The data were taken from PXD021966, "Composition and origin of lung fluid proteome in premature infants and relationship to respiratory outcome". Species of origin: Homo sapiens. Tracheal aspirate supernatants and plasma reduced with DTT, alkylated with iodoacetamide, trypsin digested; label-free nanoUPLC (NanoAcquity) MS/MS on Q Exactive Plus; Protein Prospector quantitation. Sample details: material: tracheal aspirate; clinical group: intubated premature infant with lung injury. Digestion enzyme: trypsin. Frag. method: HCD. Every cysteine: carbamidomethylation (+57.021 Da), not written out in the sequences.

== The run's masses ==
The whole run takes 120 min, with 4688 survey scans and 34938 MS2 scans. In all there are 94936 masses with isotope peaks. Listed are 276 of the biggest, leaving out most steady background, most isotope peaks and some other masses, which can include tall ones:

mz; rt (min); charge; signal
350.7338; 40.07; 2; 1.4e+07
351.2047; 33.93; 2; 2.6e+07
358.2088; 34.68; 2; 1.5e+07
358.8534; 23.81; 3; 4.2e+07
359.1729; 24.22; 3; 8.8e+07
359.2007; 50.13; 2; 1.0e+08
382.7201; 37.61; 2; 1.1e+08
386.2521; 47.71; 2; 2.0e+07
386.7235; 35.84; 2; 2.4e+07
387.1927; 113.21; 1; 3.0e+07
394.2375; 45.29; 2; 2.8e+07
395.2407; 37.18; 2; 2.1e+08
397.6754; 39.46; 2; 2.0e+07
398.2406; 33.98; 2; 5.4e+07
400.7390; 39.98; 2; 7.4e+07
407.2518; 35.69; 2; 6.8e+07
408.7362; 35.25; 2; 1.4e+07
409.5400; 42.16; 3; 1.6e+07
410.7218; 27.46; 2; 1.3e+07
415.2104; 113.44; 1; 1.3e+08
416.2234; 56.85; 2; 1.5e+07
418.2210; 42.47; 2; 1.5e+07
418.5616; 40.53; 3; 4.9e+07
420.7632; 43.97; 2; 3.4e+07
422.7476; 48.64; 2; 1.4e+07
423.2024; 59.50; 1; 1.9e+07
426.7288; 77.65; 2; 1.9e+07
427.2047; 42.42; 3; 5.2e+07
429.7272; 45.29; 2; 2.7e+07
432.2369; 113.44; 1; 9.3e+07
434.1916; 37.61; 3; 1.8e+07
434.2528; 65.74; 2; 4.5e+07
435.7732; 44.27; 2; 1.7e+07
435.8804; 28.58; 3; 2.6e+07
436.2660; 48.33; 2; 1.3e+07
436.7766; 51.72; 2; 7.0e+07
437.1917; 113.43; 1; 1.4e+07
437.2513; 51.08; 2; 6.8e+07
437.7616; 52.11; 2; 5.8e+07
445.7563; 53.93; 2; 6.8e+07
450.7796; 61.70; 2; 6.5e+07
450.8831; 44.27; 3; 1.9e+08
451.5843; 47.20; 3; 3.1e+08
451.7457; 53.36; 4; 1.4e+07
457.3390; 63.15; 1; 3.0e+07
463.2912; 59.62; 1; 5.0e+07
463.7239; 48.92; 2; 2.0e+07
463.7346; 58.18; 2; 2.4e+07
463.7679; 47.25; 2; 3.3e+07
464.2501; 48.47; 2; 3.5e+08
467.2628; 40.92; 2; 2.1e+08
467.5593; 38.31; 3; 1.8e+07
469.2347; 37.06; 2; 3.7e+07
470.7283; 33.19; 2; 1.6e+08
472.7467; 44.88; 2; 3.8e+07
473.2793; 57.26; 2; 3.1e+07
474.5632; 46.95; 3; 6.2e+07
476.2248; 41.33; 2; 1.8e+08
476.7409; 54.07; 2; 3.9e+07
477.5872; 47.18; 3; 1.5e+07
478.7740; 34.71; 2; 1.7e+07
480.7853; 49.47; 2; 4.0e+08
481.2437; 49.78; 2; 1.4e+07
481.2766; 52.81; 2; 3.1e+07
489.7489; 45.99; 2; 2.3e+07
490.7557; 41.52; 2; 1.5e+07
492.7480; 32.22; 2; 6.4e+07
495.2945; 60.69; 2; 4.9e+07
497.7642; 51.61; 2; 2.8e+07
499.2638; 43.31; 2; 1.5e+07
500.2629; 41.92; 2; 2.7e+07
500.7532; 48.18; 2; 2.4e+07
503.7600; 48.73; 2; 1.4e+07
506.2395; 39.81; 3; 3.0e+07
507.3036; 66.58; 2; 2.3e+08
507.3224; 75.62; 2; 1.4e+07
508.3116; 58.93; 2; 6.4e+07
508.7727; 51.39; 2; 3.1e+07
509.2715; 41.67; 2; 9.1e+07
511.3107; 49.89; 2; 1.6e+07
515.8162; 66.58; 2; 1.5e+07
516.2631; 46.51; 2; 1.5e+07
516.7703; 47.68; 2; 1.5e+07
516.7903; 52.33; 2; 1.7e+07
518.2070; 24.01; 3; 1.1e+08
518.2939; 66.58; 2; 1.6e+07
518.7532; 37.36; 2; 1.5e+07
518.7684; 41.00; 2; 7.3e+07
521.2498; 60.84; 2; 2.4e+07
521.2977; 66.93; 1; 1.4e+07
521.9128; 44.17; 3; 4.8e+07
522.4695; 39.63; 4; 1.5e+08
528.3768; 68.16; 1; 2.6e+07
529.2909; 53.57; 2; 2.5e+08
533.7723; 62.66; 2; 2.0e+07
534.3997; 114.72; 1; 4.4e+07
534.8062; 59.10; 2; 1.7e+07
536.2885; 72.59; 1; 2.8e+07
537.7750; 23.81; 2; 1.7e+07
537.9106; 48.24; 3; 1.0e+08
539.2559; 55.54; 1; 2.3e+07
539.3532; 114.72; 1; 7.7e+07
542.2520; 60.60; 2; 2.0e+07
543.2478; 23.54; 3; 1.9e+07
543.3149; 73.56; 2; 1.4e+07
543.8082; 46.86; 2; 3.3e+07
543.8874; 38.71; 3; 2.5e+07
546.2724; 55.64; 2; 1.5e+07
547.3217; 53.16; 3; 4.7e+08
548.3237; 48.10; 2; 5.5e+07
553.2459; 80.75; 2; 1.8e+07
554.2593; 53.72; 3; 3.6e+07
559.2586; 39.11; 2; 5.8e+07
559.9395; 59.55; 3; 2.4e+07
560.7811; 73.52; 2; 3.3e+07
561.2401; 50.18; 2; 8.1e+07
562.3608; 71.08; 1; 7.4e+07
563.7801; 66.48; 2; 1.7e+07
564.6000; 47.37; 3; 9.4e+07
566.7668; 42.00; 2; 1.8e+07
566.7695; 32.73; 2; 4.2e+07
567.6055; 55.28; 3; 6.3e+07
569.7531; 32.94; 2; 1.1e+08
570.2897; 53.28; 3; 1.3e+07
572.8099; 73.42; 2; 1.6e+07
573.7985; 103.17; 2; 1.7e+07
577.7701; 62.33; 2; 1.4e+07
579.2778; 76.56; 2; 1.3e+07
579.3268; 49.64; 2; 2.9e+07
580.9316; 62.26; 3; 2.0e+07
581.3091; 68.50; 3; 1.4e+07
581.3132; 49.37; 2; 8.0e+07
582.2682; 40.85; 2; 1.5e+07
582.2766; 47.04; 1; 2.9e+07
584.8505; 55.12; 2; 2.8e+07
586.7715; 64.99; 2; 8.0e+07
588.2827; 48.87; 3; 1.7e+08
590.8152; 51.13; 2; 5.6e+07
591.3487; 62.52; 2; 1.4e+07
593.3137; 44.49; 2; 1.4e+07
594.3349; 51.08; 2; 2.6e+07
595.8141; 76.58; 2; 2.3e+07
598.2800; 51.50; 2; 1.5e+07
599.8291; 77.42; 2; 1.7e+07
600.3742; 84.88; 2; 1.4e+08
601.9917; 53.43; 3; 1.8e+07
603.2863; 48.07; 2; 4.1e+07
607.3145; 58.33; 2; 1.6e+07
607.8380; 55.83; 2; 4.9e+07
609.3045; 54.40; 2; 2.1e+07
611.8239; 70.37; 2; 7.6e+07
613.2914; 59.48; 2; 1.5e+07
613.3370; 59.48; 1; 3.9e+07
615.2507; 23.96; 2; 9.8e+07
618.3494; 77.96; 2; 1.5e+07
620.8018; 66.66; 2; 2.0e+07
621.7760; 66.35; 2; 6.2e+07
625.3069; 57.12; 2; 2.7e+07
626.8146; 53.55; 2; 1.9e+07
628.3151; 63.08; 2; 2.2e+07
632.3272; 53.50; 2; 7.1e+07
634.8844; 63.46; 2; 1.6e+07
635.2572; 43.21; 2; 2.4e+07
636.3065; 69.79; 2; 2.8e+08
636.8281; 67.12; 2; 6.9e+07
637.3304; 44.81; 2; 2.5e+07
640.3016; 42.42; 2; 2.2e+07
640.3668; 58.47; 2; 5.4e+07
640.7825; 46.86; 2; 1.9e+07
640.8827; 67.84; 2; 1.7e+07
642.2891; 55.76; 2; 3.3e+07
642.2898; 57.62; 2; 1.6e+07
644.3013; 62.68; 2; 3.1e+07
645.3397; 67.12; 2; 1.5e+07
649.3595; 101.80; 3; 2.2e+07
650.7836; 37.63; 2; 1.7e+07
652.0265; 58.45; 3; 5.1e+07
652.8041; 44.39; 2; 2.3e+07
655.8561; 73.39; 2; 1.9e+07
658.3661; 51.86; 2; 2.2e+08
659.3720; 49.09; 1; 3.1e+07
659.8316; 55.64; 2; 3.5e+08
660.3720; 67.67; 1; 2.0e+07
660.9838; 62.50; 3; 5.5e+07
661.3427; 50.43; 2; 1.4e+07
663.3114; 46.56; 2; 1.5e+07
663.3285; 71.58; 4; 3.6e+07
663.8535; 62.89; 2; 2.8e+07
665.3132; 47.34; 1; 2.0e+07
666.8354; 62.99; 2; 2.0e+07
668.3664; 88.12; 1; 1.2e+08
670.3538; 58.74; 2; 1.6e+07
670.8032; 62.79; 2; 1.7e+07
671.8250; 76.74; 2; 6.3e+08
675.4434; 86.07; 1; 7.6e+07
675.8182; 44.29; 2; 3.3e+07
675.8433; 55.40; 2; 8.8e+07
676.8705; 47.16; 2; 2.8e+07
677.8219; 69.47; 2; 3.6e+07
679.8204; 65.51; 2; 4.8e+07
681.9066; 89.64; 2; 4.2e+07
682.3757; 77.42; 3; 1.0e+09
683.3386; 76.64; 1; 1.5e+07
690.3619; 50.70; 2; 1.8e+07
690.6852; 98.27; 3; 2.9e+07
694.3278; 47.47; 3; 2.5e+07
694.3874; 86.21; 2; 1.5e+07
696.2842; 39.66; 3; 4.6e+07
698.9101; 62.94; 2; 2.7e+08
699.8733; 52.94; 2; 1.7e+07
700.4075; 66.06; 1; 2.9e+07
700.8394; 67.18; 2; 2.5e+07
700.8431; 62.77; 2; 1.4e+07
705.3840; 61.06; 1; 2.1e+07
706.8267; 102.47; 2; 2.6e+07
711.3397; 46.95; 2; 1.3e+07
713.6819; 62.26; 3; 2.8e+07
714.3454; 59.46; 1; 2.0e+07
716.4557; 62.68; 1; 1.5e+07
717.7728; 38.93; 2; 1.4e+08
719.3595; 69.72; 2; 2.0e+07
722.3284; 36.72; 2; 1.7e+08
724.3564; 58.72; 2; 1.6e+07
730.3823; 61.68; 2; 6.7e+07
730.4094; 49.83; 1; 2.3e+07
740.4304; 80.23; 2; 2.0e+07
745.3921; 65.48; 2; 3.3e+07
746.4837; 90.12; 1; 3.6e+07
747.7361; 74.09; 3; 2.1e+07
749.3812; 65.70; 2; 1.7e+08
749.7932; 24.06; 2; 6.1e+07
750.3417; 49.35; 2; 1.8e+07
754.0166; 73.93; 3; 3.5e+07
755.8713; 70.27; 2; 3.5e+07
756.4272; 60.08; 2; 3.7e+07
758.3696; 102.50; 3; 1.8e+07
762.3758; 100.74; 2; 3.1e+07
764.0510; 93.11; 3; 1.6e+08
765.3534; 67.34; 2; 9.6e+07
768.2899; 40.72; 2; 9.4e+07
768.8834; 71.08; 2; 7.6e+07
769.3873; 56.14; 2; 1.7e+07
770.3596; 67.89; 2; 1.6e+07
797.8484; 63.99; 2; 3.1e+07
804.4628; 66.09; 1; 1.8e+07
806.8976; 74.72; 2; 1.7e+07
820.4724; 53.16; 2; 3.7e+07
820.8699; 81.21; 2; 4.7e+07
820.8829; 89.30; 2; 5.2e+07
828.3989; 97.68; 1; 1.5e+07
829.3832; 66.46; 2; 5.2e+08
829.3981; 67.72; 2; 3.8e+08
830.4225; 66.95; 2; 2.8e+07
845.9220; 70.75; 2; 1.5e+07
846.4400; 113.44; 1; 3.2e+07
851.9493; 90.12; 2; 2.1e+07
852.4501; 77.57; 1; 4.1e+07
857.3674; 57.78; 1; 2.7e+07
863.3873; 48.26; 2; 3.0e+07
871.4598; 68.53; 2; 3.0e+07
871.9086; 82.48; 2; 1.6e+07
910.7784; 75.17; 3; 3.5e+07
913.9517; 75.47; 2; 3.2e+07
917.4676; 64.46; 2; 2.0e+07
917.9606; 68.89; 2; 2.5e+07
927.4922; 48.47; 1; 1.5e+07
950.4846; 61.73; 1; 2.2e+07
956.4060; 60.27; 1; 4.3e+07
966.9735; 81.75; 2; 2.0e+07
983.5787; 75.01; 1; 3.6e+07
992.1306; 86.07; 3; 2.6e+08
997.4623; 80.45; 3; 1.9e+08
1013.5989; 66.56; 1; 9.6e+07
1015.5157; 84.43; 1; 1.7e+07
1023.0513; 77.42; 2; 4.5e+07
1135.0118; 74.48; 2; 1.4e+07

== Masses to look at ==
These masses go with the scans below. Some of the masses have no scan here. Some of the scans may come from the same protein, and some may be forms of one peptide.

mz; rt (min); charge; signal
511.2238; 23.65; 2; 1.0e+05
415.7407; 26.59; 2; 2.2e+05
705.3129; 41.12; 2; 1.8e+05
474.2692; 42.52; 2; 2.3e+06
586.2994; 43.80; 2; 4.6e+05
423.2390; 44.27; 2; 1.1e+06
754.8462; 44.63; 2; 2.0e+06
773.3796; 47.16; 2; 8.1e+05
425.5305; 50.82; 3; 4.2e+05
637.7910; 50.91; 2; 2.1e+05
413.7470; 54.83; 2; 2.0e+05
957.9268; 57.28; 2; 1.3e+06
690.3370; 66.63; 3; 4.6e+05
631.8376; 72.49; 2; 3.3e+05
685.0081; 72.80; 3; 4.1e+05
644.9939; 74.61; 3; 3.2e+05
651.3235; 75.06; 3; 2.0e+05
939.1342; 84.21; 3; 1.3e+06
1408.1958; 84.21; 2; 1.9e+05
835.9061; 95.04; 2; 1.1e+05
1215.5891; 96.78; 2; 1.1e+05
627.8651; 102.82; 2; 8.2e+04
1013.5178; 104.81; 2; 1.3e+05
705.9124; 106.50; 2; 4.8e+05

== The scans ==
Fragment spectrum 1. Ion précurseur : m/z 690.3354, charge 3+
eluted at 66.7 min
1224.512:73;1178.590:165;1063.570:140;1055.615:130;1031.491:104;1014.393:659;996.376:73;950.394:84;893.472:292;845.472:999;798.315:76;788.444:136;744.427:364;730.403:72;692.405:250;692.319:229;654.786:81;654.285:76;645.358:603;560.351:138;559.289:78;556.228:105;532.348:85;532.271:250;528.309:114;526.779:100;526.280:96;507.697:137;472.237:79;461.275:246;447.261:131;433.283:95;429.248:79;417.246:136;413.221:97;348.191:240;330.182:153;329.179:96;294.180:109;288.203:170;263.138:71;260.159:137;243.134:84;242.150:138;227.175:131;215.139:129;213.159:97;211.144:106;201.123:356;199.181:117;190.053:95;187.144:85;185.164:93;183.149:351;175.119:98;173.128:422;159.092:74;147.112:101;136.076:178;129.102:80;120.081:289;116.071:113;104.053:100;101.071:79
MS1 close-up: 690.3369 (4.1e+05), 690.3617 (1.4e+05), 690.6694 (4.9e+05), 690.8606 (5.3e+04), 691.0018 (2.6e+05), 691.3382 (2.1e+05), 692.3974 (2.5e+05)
Matches:
1) TDGLHNM[Oxidation]GGDPITVIDEIR	0.85
2) TDGLH[Oxidation]NMGGDPITVIDEIR	0.10
Same sequence; the site is what is uncertain.
Protein: Complement factor B (CFB, P00751)
Annotation, assuming the first: y7 (845.47); b10 (1014.39); y5 (645.36); y6 (744.43); y4 (532.27); y2 (288.20); b10^2 (507.70); y3 (417.25); y9 (1055.62); y9^2 (528.31); b11^2 (556.23); imm. M (104.05); y1 (175.12); b10-64 (950.39); b13-17^2 (654.79); b13-18^2 (654.29); b10-18 (996.38)

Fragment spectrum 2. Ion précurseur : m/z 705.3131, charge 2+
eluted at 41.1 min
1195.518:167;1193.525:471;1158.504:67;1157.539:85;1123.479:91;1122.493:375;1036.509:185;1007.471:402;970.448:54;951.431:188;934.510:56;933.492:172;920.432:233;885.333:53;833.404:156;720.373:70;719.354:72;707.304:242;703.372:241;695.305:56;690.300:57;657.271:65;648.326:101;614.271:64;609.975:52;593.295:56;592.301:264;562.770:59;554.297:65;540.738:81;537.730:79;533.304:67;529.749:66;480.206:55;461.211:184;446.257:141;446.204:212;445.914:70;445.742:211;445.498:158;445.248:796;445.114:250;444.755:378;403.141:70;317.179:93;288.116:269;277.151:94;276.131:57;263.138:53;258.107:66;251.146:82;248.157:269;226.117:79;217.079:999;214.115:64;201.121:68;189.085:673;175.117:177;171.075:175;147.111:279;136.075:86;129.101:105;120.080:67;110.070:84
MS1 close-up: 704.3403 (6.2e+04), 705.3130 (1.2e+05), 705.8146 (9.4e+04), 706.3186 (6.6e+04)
Matches:
1) SEADSSNADWVTK	0.99
Protein: Complement factor B (CFB, P00751)
Annotation: b2 (217.08); a2 (189.09); y11 (1193.53); y9 (1007.47); y10 (1122.49); y1 (147.11); y2 (248.16); b3 (288.12); y8 (920.43); y7 (833.40); y1-18 (129.10); y5 (648.33); b4 (403.14); internal-VT (201.12); y4 (533.30)

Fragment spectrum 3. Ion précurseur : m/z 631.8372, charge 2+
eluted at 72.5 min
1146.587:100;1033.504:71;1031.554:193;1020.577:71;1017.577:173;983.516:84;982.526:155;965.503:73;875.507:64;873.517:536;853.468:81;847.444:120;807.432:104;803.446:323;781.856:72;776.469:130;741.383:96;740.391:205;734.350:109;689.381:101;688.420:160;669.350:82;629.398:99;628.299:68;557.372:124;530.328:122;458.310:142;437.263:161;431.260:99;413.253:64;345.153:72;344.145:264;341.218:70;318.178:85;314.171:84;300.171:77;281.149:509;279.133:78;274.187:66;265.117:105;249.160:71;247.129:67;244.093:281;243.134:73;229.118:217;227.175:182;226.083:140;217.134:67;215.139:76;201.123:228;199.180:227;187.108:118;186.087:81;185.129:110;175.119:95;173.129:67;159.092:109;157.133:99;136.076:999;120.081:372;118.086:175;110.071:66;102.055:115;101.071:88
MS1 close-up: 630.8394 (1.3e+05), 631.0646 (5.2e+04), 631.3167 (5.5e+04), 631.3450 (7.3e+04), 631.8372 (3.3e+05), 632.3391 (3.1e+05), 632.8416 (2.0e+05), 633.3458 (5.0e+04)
Matches:
1) LLQEGQALEYV	0.99
Protein: Complement factor B (CFB, P00751)
Annotation: imm. Y (136.08); y2 (281.15); a2 (199.18); b7 (740.39); b2 (227.18); y1 (118.09); b9 (982.53); imm. E (102.06); imm. Q (101.07); internal-ALE (314.17); b6 (669.35); b8 (853.47); b9-17 (965.50)

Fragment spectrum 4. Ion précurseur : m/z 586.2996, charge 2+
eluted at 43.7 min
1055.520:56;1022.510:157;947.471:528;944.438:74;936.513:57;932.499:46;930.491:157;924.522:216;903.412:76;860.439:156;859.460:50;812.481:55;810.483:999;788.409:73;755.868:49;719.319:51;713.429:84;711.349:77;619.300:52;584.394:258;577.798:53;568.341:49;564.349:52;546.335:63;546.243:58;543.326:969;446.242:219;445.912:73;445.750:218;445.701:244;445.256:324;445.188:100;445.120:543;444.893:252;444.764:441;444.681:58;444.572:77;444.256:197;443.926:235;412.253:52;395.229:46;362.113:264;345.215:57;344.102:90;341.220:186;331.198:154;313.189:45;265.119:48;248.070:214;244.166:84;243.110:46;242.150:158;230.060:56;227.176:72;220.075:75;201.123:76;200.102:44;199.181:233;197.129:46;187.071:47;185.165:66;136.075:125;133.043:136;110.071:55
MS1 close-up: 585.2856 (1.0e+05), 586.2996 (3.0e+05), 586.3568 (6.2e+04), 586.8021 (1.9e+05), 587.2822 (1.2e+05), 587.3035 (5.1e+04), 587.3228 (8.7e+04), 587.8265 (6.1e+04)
Matches:
1) CSNPGIPIGTR	0.75
2) anything else	0.25
Protein: Complement factor B (CFB, P00751), if the peptide is right
Annotation: y8 (810.48); y5 (543.33); b3 (362.11); y9 (924.52); b2 (248.07); a1 (133.04); b3-18 (344.10); y7 (713.43); a2 (220.08); b2-18 (230.06)

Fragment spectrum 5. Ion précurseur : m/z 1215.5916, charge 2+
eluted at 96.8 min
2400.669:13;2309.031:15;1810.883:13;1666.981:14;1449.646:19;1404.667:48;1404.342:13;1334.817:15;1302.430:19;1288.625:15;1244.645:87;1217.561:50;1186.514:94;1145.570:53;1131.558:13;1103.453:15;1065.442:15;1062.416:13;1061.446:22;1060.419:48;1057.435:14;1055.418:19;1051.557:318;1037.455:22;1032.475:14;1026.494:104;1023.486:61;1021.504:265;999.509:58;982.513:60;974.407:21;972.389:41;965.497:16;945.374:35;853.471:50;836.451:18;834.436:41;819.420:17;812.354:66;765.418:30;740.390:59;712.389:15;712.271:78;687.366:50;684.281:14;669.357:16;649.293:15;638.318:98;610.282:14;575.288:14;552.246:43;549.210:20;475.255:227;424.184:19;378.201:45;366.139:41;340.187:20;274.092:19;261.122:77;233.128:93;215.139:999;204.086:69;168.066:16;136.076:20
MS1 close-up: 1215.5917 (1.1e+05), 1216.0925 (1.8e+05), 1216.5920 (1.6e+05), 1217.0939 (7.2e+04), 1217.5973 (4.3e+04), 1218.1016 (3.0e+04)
Against scan 3, this peptide measures about 1167.51 Da heavier. Shared peaks include scan 3's b6, b7, b8 and b9.
Matches:
1) LLQEGQALEYVCPSGFYPYPV	0.99
Protein: Complement factor B (CFB, P00751)
Annotation: y2 (215.14); y4 (475.26); y9 (1026.49); y5 (638.32); y10 (1186.51); internal-YP-28 (233.13); b11 (1244.65); internal-YP (261.12); b9 (982.51); b7 (740.39); b10 (1145.57); b8 (853.47); b12 (1404.67); y3 (378.20); internal-PSGFY (552.25); imm. Y (136.08); internal-YPY (424.18); b8-17 (836.45); b9-17 (965.50); b6 (669.36); internal-PSGFYP (649.29)

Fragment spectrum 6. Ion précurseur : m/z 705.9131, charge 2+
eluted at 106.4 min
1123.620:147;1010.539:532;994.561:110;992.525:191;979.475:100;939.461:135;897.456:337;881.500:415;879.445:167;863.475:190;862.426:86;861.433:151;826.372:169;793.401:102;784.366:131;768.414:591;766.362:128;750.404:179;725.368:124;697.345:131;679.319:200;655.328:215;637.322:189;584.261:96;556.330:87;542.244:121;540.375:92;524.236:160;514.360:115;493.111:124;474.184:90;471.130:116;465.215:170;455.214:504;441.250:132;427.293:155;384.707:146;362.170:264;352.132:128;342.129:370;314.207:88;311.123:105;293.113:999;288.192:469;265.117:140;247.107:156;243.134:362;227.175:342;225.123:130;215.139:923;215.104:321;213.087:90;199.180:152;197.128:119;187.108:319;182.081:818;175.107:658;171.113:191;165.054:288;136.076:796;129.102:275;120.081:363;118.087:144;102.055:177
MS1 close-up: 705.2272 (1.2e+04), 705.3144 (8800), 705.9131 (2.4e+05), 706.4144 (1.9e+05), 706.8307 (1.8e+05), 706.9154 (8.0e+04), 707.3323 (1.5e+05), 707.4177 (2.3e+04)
Matches:
1) EIPDEISILLLGV	0.99
Protein: Pigment epithelium-derived factor (SERPINF1, P36955)
Annotation: a2 (215.14); y2 (175.11); b9 (1010.54); b4 (455.21); y3 (288.19); internal-PDE (342.13); b2 (243.13); b8 (897.46); internal-PDEISI (655.33); b9-18 (992.53); a1 (102.06); b8-18 (879.45); internal-ISIL (427.29); b10 (1123.62); y1 (118.09); b6 (697.35); b7 (784.37); b2-18 (225.12); b7-18 (766.36); internal-PDEIS (542.24); y5 (514.36); b5 (584.26); internal-ISI (314.21)

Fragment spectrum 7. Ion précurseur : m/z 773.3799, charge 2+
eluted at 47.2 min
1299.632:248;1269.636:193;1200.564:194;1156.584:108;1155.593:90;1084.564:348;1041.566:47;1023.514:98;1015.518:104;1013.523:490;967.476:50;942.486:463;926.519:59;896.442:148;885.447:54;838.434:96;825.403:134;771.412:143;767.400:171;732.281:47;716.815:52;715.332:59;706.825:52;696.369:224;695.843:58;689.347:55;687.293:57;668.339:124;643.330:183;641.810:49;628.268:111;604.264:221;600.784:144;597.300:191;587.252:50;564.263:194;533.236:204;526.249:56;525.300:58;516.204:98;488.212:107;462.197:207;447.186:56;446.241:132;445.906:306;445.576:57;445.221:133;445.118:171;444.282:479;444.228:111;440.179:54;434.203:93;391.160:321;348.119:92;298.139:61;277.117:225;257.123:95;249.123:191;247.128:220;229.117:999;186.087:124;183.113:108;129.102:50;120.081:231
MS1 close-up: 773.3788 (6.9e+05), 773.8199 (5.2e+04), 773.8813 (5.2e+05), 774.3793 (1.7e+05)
Matches:
1) FENAAAGNKPEAVEV	0.99
Protein: Actin-related protein 2/3 complex subunit 2 (ARPC2, O15144)
Annotation: y2-18 (229.12); y10 (1013.52); y9 (942.49); y11 (1084.56); b3 (391.16); b13 (1299.63); imm. F (120.08); b2 (277.12); b6 (604.26); y2 (247.13); b4 (462.20); b5 (533.24); b12 (1200.56); y13 (1269.64); a2 (249.12); y6 (643.33); b12^2 (600.78); y7 (771.41); internal-NA (186.09); b5-17 (516.20); internal-NAA (257.12); a4 (434.20); y12 (1155.59); internal-PEA (298.14); internal-PEAVE (526.25); b6-17 (587.25); b13-17^2 (641.81)

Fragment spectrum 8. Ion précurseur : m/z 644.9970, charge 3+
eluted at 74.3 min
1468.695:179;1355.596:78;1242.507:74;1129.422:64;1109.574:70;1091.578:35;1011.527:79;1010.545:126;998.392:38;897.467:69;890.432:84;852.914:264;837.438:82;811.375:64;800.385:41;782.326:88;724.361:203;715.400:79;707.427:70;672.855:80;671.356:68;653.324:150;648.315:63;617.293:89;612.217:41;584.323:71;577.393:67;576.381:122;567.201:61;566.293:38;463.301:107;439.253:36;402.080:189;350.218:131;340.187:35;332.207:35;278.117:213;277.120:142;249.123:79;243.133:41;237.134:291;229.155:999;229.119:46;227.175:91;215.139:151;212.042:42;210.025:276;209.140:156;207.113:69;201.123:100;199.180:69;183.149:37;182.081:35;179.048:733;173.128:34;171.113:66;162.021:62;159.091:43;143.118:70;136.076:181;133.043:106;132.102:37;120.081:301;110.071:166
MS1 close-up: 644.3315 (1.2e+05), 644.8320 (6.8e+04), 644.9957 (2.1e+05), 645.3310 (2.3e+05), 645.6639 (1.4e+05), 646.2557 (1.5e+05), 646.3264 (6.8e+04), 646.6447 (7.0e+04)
Matches:
1) HVIILMTDGLHNMGGDPI	0.90
Protein: Complement factor B (CFB, P00751)
Annotation: y2 (229.16); b2 (237.13); b16^2 (852.91); imm. H (110.07); a2 (209.14); b3 (350.22); b5 (576.38); b4 (463.30); b12^2 (672.86); b6 (707.43); y1 (132.10); b3-18 (332.21)

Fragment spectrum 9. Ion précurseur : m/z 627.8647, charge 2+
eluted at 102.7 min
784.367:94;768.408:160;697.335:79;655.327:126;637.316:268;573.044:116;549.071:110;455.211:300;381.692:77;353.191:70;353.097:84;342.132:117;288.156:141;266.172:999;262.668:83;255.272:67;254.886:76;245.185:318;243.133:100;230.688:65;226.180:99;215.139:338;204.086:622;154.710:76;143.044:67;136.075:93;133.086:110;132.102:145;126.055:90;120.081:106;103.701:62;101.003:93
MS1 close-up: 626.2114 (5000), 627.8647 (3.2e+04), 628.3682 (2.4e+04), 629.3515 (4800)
Against scan 6, the neutral mass is about 156.10 Da lighter. Shared peaks include scan 6's b2, b4, b6 and b7.
Matches:
1) EIPDEISILLL	0.99
Protein: Pigment epithelium-derived factor (SERPINF1, P36955)
Annotation: a2 (215.14); y2 (245.19); b4 (455.21); y1 (132.10); internal-PDEISI (655.33); b2 (243.13); b7 (784.37); b6 (697.34)

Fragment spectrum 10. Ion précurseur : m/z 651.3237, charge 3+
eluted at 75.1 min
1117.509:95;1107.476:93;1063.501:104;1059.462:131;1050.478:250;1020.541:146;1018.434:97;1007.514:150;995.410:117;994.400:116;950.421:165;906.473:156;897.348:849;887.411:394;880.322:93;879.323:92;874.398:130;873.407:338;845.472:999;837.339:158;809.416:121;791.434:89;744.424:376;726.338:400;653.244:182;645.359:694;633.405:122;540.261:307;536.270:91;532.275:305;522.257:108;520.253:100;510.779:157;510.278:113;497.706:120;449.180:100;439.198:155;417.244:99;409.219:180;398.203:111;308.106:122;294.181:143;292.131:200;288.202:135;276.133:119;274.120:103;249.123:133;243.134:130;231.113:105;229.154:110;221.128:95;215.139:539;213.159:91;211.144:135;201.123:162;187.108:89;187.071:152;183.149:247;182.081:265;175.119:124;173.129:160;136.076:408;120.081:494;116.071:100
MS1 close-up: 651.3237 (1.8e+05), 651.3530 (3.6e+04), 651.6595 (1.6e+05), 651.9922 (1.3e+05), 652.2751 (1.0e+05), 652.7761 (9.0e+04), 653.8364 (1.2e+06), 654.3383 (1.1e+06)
Compared with scan 1, the neutral mass is about 117.04 Da lighter. The peaks in common include scan 1's y1, y2, y3, y4, y5, y6 and y7. Moved by the same mass, divided by the ion's charge: that scan's b10 to 897.35 (b9 here), b10^2 to 449.18 (b9^2 here), b11^2 to 497.71 (b10^2 here).
Matches:
1) DGLHNMGGDPITVIDEIR	0.99
Protein: Complement factor B (CFB, P00751)
Annotation: y7 (845.47); b9 (897.35); y5 (645.36); y6 (744.42); y4 (532.28); y2 (288.20); y1 (175.12); b10^2 (497.71); b10+i (995.41); b10 (994.40); b9^2 (449.18); y3 (417.24); b9-17 (880.32); b11 (1107.48)

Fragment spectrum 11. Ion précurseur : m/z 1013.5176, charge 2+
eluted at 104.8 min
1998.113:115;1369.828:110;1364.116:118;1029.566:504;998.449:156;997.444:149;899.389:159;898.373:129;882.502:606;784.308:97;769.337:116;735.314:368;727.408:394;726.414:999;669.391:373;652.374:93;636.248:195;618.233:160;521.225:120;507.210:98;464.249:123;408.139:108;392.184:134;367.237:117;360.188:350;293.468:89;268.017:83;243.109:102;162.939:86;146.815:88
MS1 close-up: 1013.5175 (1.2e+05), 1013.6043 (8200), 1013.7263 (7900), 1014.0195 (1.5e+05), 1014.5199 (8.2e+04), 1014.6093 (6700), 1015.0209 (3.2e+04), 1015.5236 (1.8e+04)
Matches:
1) EDYLDVYVFGVGPLVNQV	0.99
Protein: Complement factor B (CFB, P00751)
Annotation: y7 (726.41); y9 (882.50); y10 (1029.57); y6 (669.39); b6 (735.31); y3 (360.19); b5 (636.25); b5-18 (618.23); b8+i (998.45); b8 (997.44); b7 (898.37); b4 (521.23); b3 (408.14); internal-NQ (243.11); internal-DYLD (507.21); y6-17 (652.37)

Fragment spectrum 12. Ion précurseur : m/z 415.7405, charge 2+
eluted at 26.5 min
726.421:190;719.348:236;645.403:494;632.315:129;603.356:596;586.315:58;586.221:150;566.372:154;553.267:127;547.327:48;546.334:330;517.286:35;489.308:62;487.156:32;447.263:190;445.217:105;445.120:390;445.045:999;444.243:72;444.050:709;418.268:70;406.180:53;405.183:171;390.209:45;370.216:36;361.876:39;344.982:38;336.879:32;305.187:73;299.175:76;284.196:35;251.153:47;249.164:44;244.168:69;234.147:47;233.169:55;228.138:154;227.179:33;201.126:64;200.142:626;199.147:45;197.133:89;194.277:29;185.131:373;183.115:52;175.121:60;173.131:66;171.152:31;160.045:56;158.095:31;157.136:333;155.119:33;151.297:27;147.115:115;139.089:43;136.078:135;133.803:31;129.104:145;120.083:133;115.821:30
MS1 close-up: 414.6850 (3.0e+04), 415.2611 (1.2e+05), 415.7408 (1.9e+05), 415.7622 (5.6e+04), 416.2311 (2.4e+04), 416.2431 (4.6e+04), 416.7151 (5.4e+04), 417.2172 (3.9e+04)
Matches:
1) NINALASK	0.99
Protein: Complement factor B (CFB, P00751)
Annotation: a2 (200.14); y6 (603.36); b2 (228.14); y1-18 (129.10); y1 (147.12); internal-INA (299.18); y3 (305.19); y4 (418.27); y4-17^2 (201.13); y5 (489.31); y2 (234.15); internal-NALA (370.22)

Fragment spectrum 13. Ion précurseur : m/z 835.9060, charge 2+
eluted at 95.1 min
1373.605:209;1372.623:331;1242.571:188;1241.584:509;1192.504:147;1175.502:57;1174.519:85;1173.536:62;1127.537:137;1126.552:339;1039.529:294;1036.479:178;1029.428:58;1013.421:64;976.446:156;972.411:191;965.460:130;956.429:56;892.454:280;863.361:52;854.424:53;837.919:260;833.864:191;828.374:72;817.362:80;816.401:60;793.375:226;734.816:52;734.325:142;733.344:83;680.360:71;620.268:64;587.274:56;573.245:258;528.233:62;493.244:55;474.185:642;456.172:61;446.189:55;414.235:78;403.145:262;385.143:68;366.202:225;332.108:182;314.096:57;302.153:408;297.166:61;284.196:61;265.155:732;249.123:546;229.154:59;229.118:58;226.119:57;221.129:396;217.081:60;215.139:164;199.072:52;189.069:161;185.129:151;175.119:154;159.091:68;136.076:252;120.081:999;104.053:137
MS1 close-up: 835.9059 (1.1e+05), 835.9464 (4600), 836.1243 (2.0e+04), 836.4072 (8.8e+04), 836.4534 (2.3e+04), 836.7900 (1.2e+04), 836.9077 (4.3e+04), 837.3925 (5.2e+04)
Matches:
1) DTDAAVGDNIGYITFV	0.90
Protein: Actin-related protein 2/3 complex subunit 2 (ARPC2, O15144)
Annotation: imm. F (120.08); y2 (265.16); b5 (474.19); b4 (403.15); b6 (573.25); imm. Y (136.08); y3 (366.20); b10 (972.41); b3 (332.11); b12 (1192.50); b5-18 (456.17); b2 (217.08); b3-18 (314.10); b12-17 (1175.50); a5 (446.19); b2-18 (199.07)

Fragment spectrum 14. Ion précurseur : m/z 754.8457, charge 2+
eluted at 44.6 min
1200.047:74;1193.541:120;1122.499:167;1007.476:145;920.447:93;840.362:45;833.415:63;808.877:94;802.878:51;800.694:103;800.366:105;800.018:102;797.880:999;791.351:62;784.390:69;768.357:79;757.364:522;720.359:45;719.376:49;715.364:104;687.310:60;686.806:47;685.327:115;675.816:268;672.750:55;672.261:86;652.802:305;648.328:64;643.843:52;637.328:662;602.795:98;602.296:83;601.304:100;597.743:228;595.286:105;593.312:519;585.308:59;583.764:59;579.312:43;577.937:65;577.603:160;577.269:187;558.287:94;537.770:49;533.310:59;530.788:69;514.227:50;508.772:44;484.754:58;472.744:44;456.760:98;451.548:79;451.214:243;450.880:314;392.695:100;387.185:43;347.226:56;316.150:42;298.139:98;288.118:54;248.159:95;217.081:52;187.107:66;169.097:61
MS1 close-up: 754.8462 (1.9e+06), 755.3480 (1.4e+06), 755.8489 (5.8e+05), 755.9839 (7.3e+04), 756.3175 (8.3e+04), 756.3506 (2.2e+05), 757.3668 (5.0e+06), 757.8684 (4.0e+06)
Compared with scan 2, the neutral mass is about 99.07 Da heavier. The peaks in common include that scan's y2, y4, y5, y7, y8, y9, y10 and y11. Shifted by that mass: scan 2's b2 to 316.15 (b3 here), b3 to 387.19 (b4 here).
Matches:
1) VSEADSSNADWVTK	0.99
Protein: Complement factor B (CFB, P00751)
Annotation: y12-18^2 (652.80); y10 (1122.50); y9 (1007.48); y11 (1193.54); b3-18 (298.14); y2 (248.16); y8 (920.45); b2 (187.11); y5 (648.33); y7 (833.42); b2-18 (169.10); y4 (533.31); y3 (347.23); y6 (719.38); b4 (387.19); b3 (316.15)

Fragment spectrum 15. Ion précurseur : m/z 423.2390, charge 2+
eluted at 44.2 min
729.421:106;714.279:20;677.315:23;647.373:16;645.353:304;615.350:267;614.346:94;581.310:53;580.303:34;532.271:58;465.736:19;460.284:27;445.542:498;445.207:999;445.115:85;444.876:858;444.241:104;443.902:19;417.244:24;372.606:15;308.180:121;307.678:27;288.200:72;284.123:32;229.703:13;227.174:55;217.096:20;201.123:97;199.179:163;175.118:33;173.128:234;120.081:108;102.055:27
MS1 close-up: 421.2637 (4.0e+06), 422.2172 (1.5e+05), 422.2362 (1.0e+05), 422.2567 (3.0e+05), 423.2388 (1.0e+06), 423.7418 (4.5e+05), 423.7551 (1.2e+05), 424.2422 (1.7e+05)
Compared with scan 10, this peptide measures about 1106.49 Da lighter. The peaks in common include scan 10's y1, y2, y3, y4 and y5.
Matches:
1) TVIDEIR	0.99
Protein: Complement factor B (CFB, P00751) (or a close relative)
Annotation: y5 (645.35); a2 (173.13); b2 (201.12); y2 (288.20); y4 (532.27); y1 (175.12); imm. E (102.06); y3 (417.24)

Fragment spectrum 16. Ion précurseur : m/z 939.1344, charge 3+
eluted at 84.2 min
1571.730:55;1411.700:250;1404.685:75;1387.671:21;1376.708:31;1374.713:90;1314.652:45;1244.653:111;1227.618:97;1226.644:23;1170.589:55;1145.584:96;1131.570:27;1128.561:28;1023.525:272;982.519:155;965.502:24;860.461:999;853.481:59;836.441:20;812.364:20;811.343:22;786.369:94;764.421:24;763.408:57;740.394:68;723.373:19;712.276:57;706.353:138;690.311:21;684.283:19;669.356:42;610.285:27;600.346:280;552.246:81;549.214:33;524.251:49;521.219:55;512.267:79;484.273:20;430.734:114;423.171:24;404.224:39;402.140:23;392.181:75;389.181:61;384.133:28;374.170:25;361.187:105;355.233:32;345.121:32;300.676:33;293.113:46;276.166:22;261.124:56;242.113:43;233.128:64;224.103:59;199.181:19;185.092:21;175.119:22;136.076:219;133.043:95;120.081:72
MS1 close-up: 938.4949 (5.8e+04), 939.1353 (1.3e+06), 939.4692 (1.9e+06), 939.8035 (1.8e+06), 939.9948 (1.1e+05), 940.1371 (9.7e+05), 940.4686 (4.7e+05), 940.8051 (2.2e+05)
Against scan 5, this peptide measures about 385.21 Da heavier. The peaks in common include that scan's b6, b7, b8, b9, b10, b11 and b12. Shifted by that mass: scan 5's y2 to 600.35 (y5 here), y3 to 763.41 (y6 here), y4 to 860.46 (y7 here), y5 to 1023.53 (y8 here), y9 to 1411.70 (y12 here).
Matches:
1) LLQEGQALEYVCPSGFYPYPVQTR	0.99
Protein: Complement factor B (CFB, P00751)
Annotation: y7 (860.46); y5 (600.35); y8 (1023.53); y12 (1411.70); imm. Y (136.08); b9 (982.52); y12^2 (706.35); y7^2 (430.73); b11 (1244.65); y10 (1227.62); b10 (1145.58); imm. C(cam) (133.04); y13^2 (786.37); internal-PSGFY (552.25); y8^2 (512.27); b12 (1404.69); internal-EYV (392.18); imm. F (120.08); b7 (740.39); internal-YP-28 (233.13); internal-PSGF (389.18); b8 (853.48); internal-PSG-18 (224.10); y6 (763.41); internal-YP (261.12); y9 (1170.59); y13 (1571.73); internal-EY (293.11); y11 (1314.65); internal-PSG (242.11); b6 (669.36); y3 (404.22); y5^2 (300.68); b3 (355.23); internal-CPS (345.12); b10-17 (1128.56); internal-EYV-18 (374.17); internal-YVC (423.17); b9-17 (965.50); b11-18 (1226.64); y1 (175.12); y2 (276.17); internal-PS (185.09); b4 (484.27); a2 (199.18); b7-17 (723.37)

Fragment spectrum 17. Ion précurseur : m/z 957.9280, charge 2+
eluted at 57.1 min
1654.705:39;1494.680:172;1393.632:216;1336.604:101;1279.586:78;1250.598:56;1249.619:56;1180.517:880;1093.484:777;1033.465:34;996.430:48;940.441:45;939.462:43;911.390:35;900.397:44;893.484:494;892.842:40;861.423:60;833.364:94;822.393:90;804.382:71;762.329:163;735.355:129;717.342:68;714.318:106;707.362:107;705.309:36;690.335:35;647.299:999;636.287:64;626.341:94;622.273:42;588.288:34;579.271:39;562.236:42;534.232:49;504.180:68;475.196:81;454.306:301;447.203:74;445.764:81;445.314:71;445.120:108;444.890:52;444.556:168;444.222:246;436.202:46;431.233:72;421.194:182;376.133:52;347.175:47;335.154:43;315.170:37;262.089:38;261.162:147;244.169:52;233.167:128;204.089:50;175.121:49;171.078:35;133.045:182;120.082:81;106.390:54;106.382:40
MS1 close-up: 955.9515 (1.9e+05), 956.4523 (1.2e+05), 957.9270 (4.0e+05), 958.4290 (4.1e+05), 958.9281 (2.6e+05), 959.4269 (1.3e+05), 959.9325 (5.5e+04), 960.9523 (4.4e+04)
Matches:
1) FLCTGGVSPYADPNTCR	0.99
Protein: Complement factor B (CFB, P00751)
Annotation: y5 (647.30); y10 (1180.52); y9 (1093.48); y13 (1393.63); imm. C(cam) (133.05); b3 (421.19); y14 (1494.68); y6 (762.33); b2 (261.16); b7 (735.36); a2 (233.17); a7 (707.36); y12 (1336.60); y7 (833.36); b8 (822.39); imm. F (120.08); y11 (1279.59); b8-18 (804.38); b7-18 (717.34); b6 (636.29); internal-NTC (376.13); y1 (175.12); y8 (996.43); y3 (436.20); y2 (335.15); b5 (579.27); y15 (1654.71); internal-CT (262.09); internal-TGGV (315.17)

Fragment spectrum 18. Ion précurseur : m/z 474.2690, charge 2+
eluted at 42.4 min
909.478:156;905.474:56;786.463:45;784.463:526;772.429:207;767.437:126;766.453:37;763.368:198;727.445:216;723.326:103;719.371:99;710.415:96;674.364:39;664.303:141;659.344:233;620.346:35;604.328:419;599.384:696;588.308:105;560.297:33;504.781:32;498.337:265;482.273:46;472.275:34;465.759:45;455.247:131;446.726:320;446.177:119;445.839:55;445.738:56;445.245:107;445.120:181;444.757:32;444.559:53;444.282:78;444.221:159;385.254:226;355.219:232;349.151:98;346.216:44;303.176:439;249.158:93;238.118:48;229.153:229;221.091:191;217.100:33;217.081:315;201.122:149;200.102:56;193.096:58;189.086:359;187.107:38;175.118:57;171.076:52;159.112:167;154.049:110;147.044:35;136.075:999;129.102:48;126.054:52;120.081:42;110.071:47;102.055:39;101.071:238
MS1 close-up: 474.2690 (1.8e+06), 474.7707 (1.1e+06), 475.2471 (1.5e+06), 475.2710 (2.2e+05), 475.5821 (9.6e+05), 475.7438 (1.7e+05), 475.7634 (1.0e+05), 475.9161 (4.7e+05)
Matches:
1) YGQTIRPI	0.99
Protein: Complement factor B (CFB, P00751)
Annotation: imm. Y (136.08); y5 (599.38); y7 (784.46); y4 (498.34); imm. Q (101.07); y6-18^2 (355.22); y2 (229.15); y3 (385.25); y6 (727.45); b2 (221.09); y7-17 (767.44); b3 (349.15); y6-17 (710.42); a2 (193.10); y7-18 (766.45)

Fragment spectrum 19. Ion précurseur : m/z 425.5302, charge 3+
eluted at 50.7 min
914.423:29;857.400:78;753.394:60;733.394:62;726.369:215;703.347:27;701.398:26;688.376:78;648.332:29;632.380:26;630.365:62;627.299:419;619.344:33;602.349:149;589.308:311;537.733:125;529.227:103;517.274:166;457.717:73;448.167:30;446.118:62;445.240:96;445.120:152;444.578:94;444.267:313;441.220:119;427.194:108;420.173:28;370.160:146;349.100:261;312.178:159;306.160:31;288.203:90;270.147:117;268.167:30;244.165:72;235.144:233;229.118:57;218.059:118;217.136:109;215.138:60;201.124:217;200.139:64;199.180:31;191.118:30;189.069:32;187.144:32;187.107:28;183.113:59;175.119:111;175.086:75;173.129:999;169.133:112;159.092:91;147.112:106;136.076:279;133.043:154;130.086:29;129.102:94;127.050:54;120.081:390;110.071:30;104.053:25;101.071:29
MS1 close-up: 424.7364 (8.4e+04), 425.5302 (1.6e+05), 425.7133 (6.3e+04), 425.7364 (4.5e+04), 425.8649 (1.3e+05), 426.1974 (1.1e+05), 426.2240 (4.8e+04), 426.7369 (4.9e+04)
Matches:
1) SLCGMVWEHR	0.99
Protein: Complement factor B (CFB, P00751)
Annotation: a2 (173.13); y4 (627.30); internal-CGM (349.10); b2 (201.12); y5 (726.37); y2 (312.18); imm. C(cam) (133.04); y8^2 (537.73); y3 (441.22); y1 (175.12); imm. W (159.09); y6 (857.40); y7^2 (457.72); b2-18 (183.11); imm. H (110.07); internal-CGMV (448.17); y7 (914.42); imm. M (104.05)

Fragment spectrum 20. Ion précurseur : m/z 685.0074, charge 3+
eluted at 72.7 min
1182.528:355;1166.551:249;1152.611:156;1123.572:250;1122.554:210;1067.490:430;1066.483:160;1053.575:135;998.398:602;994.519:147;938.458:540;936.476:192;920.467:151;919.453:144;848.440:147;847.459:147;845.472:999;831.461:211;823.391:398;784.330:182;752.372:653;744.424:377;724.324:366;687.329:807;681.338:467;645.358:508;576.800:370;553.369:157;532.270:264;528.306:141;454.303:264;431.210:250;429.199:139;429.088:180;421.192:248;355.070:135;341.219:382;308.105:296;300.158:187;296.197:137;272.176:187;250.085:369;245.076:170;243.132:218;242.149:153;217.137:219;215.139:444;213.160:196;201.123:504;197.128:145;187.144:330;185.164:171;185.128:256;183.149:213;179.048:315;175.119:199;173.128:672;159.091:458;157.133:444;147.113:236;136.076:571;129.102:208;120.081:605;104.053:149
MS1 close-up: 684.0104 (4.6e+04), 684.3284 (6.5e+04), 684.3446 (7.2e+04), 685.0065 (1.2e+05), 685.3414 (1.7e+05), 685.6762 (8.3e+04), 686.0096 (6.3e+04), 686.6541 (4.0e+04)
Compared with scan 1, the neutral mass is about 15.98 Da lighter. Shared peaks include scan 1's y1, y4, y5, y6, y7 and y9^2. Shifted by that mass: that scan's b10 to 998.40.
Matches:
1) TDGLHNMGGDPITVIDEIR	0.90
Protein: Complement factor B (CFB, P00751)
Annotation: y7 (845.47); b15-18^2 (752.37); b10 (998.40); y5 (645.36); y6 (744.42); y4 (532.27); y1 (175.12); y10-18 (1152.61); imm. M (104.05); y9^2 (528.31)

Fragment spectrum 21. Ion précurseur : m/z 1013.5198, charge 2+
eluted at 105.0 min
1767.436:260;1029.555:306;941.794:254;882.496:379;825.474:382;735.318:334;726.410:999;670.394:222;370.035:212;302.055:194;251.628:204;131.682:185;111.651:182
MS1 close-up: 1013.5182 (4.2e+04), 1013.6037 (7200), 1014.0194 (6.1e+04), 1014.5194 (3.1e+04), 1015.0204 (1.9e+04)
Same precursor as scan 11 and at about the same time. The peaks in common include scan 11's b6, y7, y9 and y10.
Matches:
1) EDYLDVYVFGVGPLVNQV	0.90
Protein: Complement factor B (CFB, P00751)
Annotation: y7 (726.41); y8 (825.47); y9 (882.50); b6 (735.32); y10 (1029.56)

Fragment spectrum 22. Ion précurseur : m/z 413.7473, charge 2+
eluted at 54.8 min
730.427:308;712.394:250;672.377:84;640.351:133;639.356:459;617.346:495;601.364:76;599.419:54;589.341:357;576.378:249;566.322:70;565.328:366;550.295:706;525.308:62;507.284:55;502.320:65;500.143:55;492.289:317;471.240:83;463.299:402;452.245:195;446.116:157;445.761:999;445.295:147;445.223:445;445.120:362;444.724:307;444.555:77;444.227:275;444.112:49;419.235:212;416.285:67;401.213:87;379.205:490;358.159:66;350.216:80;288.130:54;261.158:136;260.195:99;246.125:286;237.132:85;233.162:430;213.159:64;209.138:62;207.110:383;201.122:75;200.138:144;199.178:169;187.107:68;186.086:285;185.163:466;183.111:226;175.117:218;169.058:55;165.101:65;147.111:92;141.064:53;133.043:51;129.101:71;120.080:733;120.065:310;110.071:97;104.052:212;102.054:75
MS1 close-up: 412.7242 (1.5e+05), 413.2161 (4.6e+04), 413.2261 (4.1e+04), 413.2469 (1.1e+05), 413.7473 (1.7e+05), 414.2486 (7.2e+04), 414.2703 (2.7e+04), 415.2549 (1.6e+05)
Compared with scan 8, the neutral mass is about 1106.49 Da lighter. Recurring here: that scan's b2, b3, b4 and b5.
Matches:
1) HVIILMT	0.55
2) anything else	0.45
Protein: Complement factor B (CFB, P00751), if the peptide is right
Annotation: b4 (463.30); y1 (120.07); b5 (576.38); imm. M (104.05); b4-18 (445.30); imm. H (110.07); b2 (237.13); b3 (350.22); y1-18 (102.05); a2 (209.14)

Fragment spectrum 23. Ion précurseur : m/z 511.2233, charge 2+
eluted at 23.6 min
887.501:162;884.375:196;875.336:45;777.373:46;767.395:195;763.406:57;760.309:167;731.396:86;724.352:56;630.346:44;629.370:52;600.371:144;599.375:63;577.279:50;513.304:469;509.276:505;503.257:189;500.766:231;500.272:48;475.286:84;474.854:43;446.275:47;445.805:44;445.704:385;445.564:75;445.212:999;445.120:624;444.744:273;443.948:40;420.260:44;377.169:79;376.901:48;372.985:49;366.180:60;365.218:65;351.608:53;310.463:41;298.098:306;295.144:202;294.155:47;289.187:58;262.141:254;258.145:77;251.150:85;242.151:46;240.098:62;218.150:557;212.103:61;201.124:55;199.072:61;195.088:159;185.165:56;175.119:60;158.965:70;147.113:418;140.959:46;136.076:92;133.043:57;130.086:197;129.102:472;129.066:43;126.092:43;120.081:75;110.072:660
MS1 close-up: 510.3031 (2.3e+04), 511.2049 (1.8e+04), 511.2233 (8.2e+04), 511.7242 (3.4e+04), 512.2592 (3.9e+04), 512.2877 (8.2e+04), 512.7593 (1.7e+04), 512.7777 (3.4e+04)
Matches:
1) HCFTVDDK	0.99
Protein: Complement factor B (CFB, P00751)
Annotation: imm. H (110.07); y1-18 (129.10); y1 (147.11); b2 (298.10); y2 (262.14); y1-17 (130.09); y7 (884.38); b6 (760.31); y3 (377.17); imm. F (120.08); imm. C(cam) (133.04); y6 (724.35); y5 (577.28); b7 (875.34)

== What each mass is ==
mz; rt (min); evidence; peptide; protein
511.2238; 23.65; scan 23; HCFTVDDK; CFB
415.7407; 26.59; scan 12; NINALASK; CFB
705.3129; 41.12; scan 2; SEADSSNADWVTK; CFB
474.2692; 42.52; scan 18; YGQTIRPI; CFB
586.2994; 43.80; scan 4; CSNPGIPIGTR (uncertain); CFB, if the peptide is right
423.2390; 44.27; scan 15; TVIDEIR; CFB (or a close relative)
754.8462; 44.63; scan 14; VSEADSSNADWVTK; CFB
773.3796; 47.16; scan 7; FENAAAGNKPEAVEV; ARPC2
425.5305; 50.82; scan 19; SLCGMVWEHR; CFB
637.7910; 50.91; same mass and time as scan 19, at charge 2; SLCGMVWEHR; CFB
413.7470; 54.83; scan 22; HVIILMT (uncertain); CFB, if the peptide is right
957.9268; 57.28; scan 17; FLCTGGVSPYADPNTCR; CFB
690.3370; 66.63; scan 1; TDGLHNM[Oxidation]GGDPITVIDEIR (site uncertain); CFB
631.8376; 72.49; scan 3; LLQEGQALEYV; CFB
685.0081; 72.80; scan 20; TDGLHNMGGDPITVIDEIR; CFB
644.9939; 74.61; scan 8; HVIILMTDGLHNMGGDPI; CFB
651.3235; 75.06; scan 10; DGLHNMGGDPITVIDEIR; CFB
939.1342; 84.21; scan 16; LLQEGQALEYVCPSGFYPYPVQTR; CFB
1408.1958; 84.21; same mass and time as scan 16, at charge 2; LLQEGQALEYVCPSGFYPYPVQTR; CFB
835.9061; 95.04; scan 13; DTDAAVGDNIGYITFV; ARPC2
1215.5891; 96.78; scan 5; LLQEGQALEYVCPSGFYPYPV; CFB
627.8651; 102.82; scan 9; EIPDEISILLL; SERPINF1
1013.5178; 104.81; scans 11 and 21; EDYLDVYVFGVGPLVNQV; CFB
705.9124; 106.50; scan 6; EIPDEISILLLGV; SERPINF1

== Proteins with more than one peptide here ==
- Scans 1, 2, 3, 5, 8, 10, 11, 12, 14, 15, 16, 17, 18, 19, 20, 21 and 23: 15 peptides of Complement factor B (CFB, P00751). These scans cover residues 51-74, 324-337, 382-406, 420-445, 476-485, 526-533, 588-595 and 680-696 of its 764 residues. 1 of the peptides could also come from a close relative. Scans 4 and 22 may belong here too.
- Scans 6 and 9: 2 peptides of Pigment epithelium-derived factor (SERPINF1, P36955). These scans cover residues 198-210 of its 418 residues.
- Scans 7 and 13: 2 peptides of Actin-related protein 2/3 complex subunit 2 (ARPC2, O15144). These scans cover residues 19-33 and 211-226 of its 300 residues.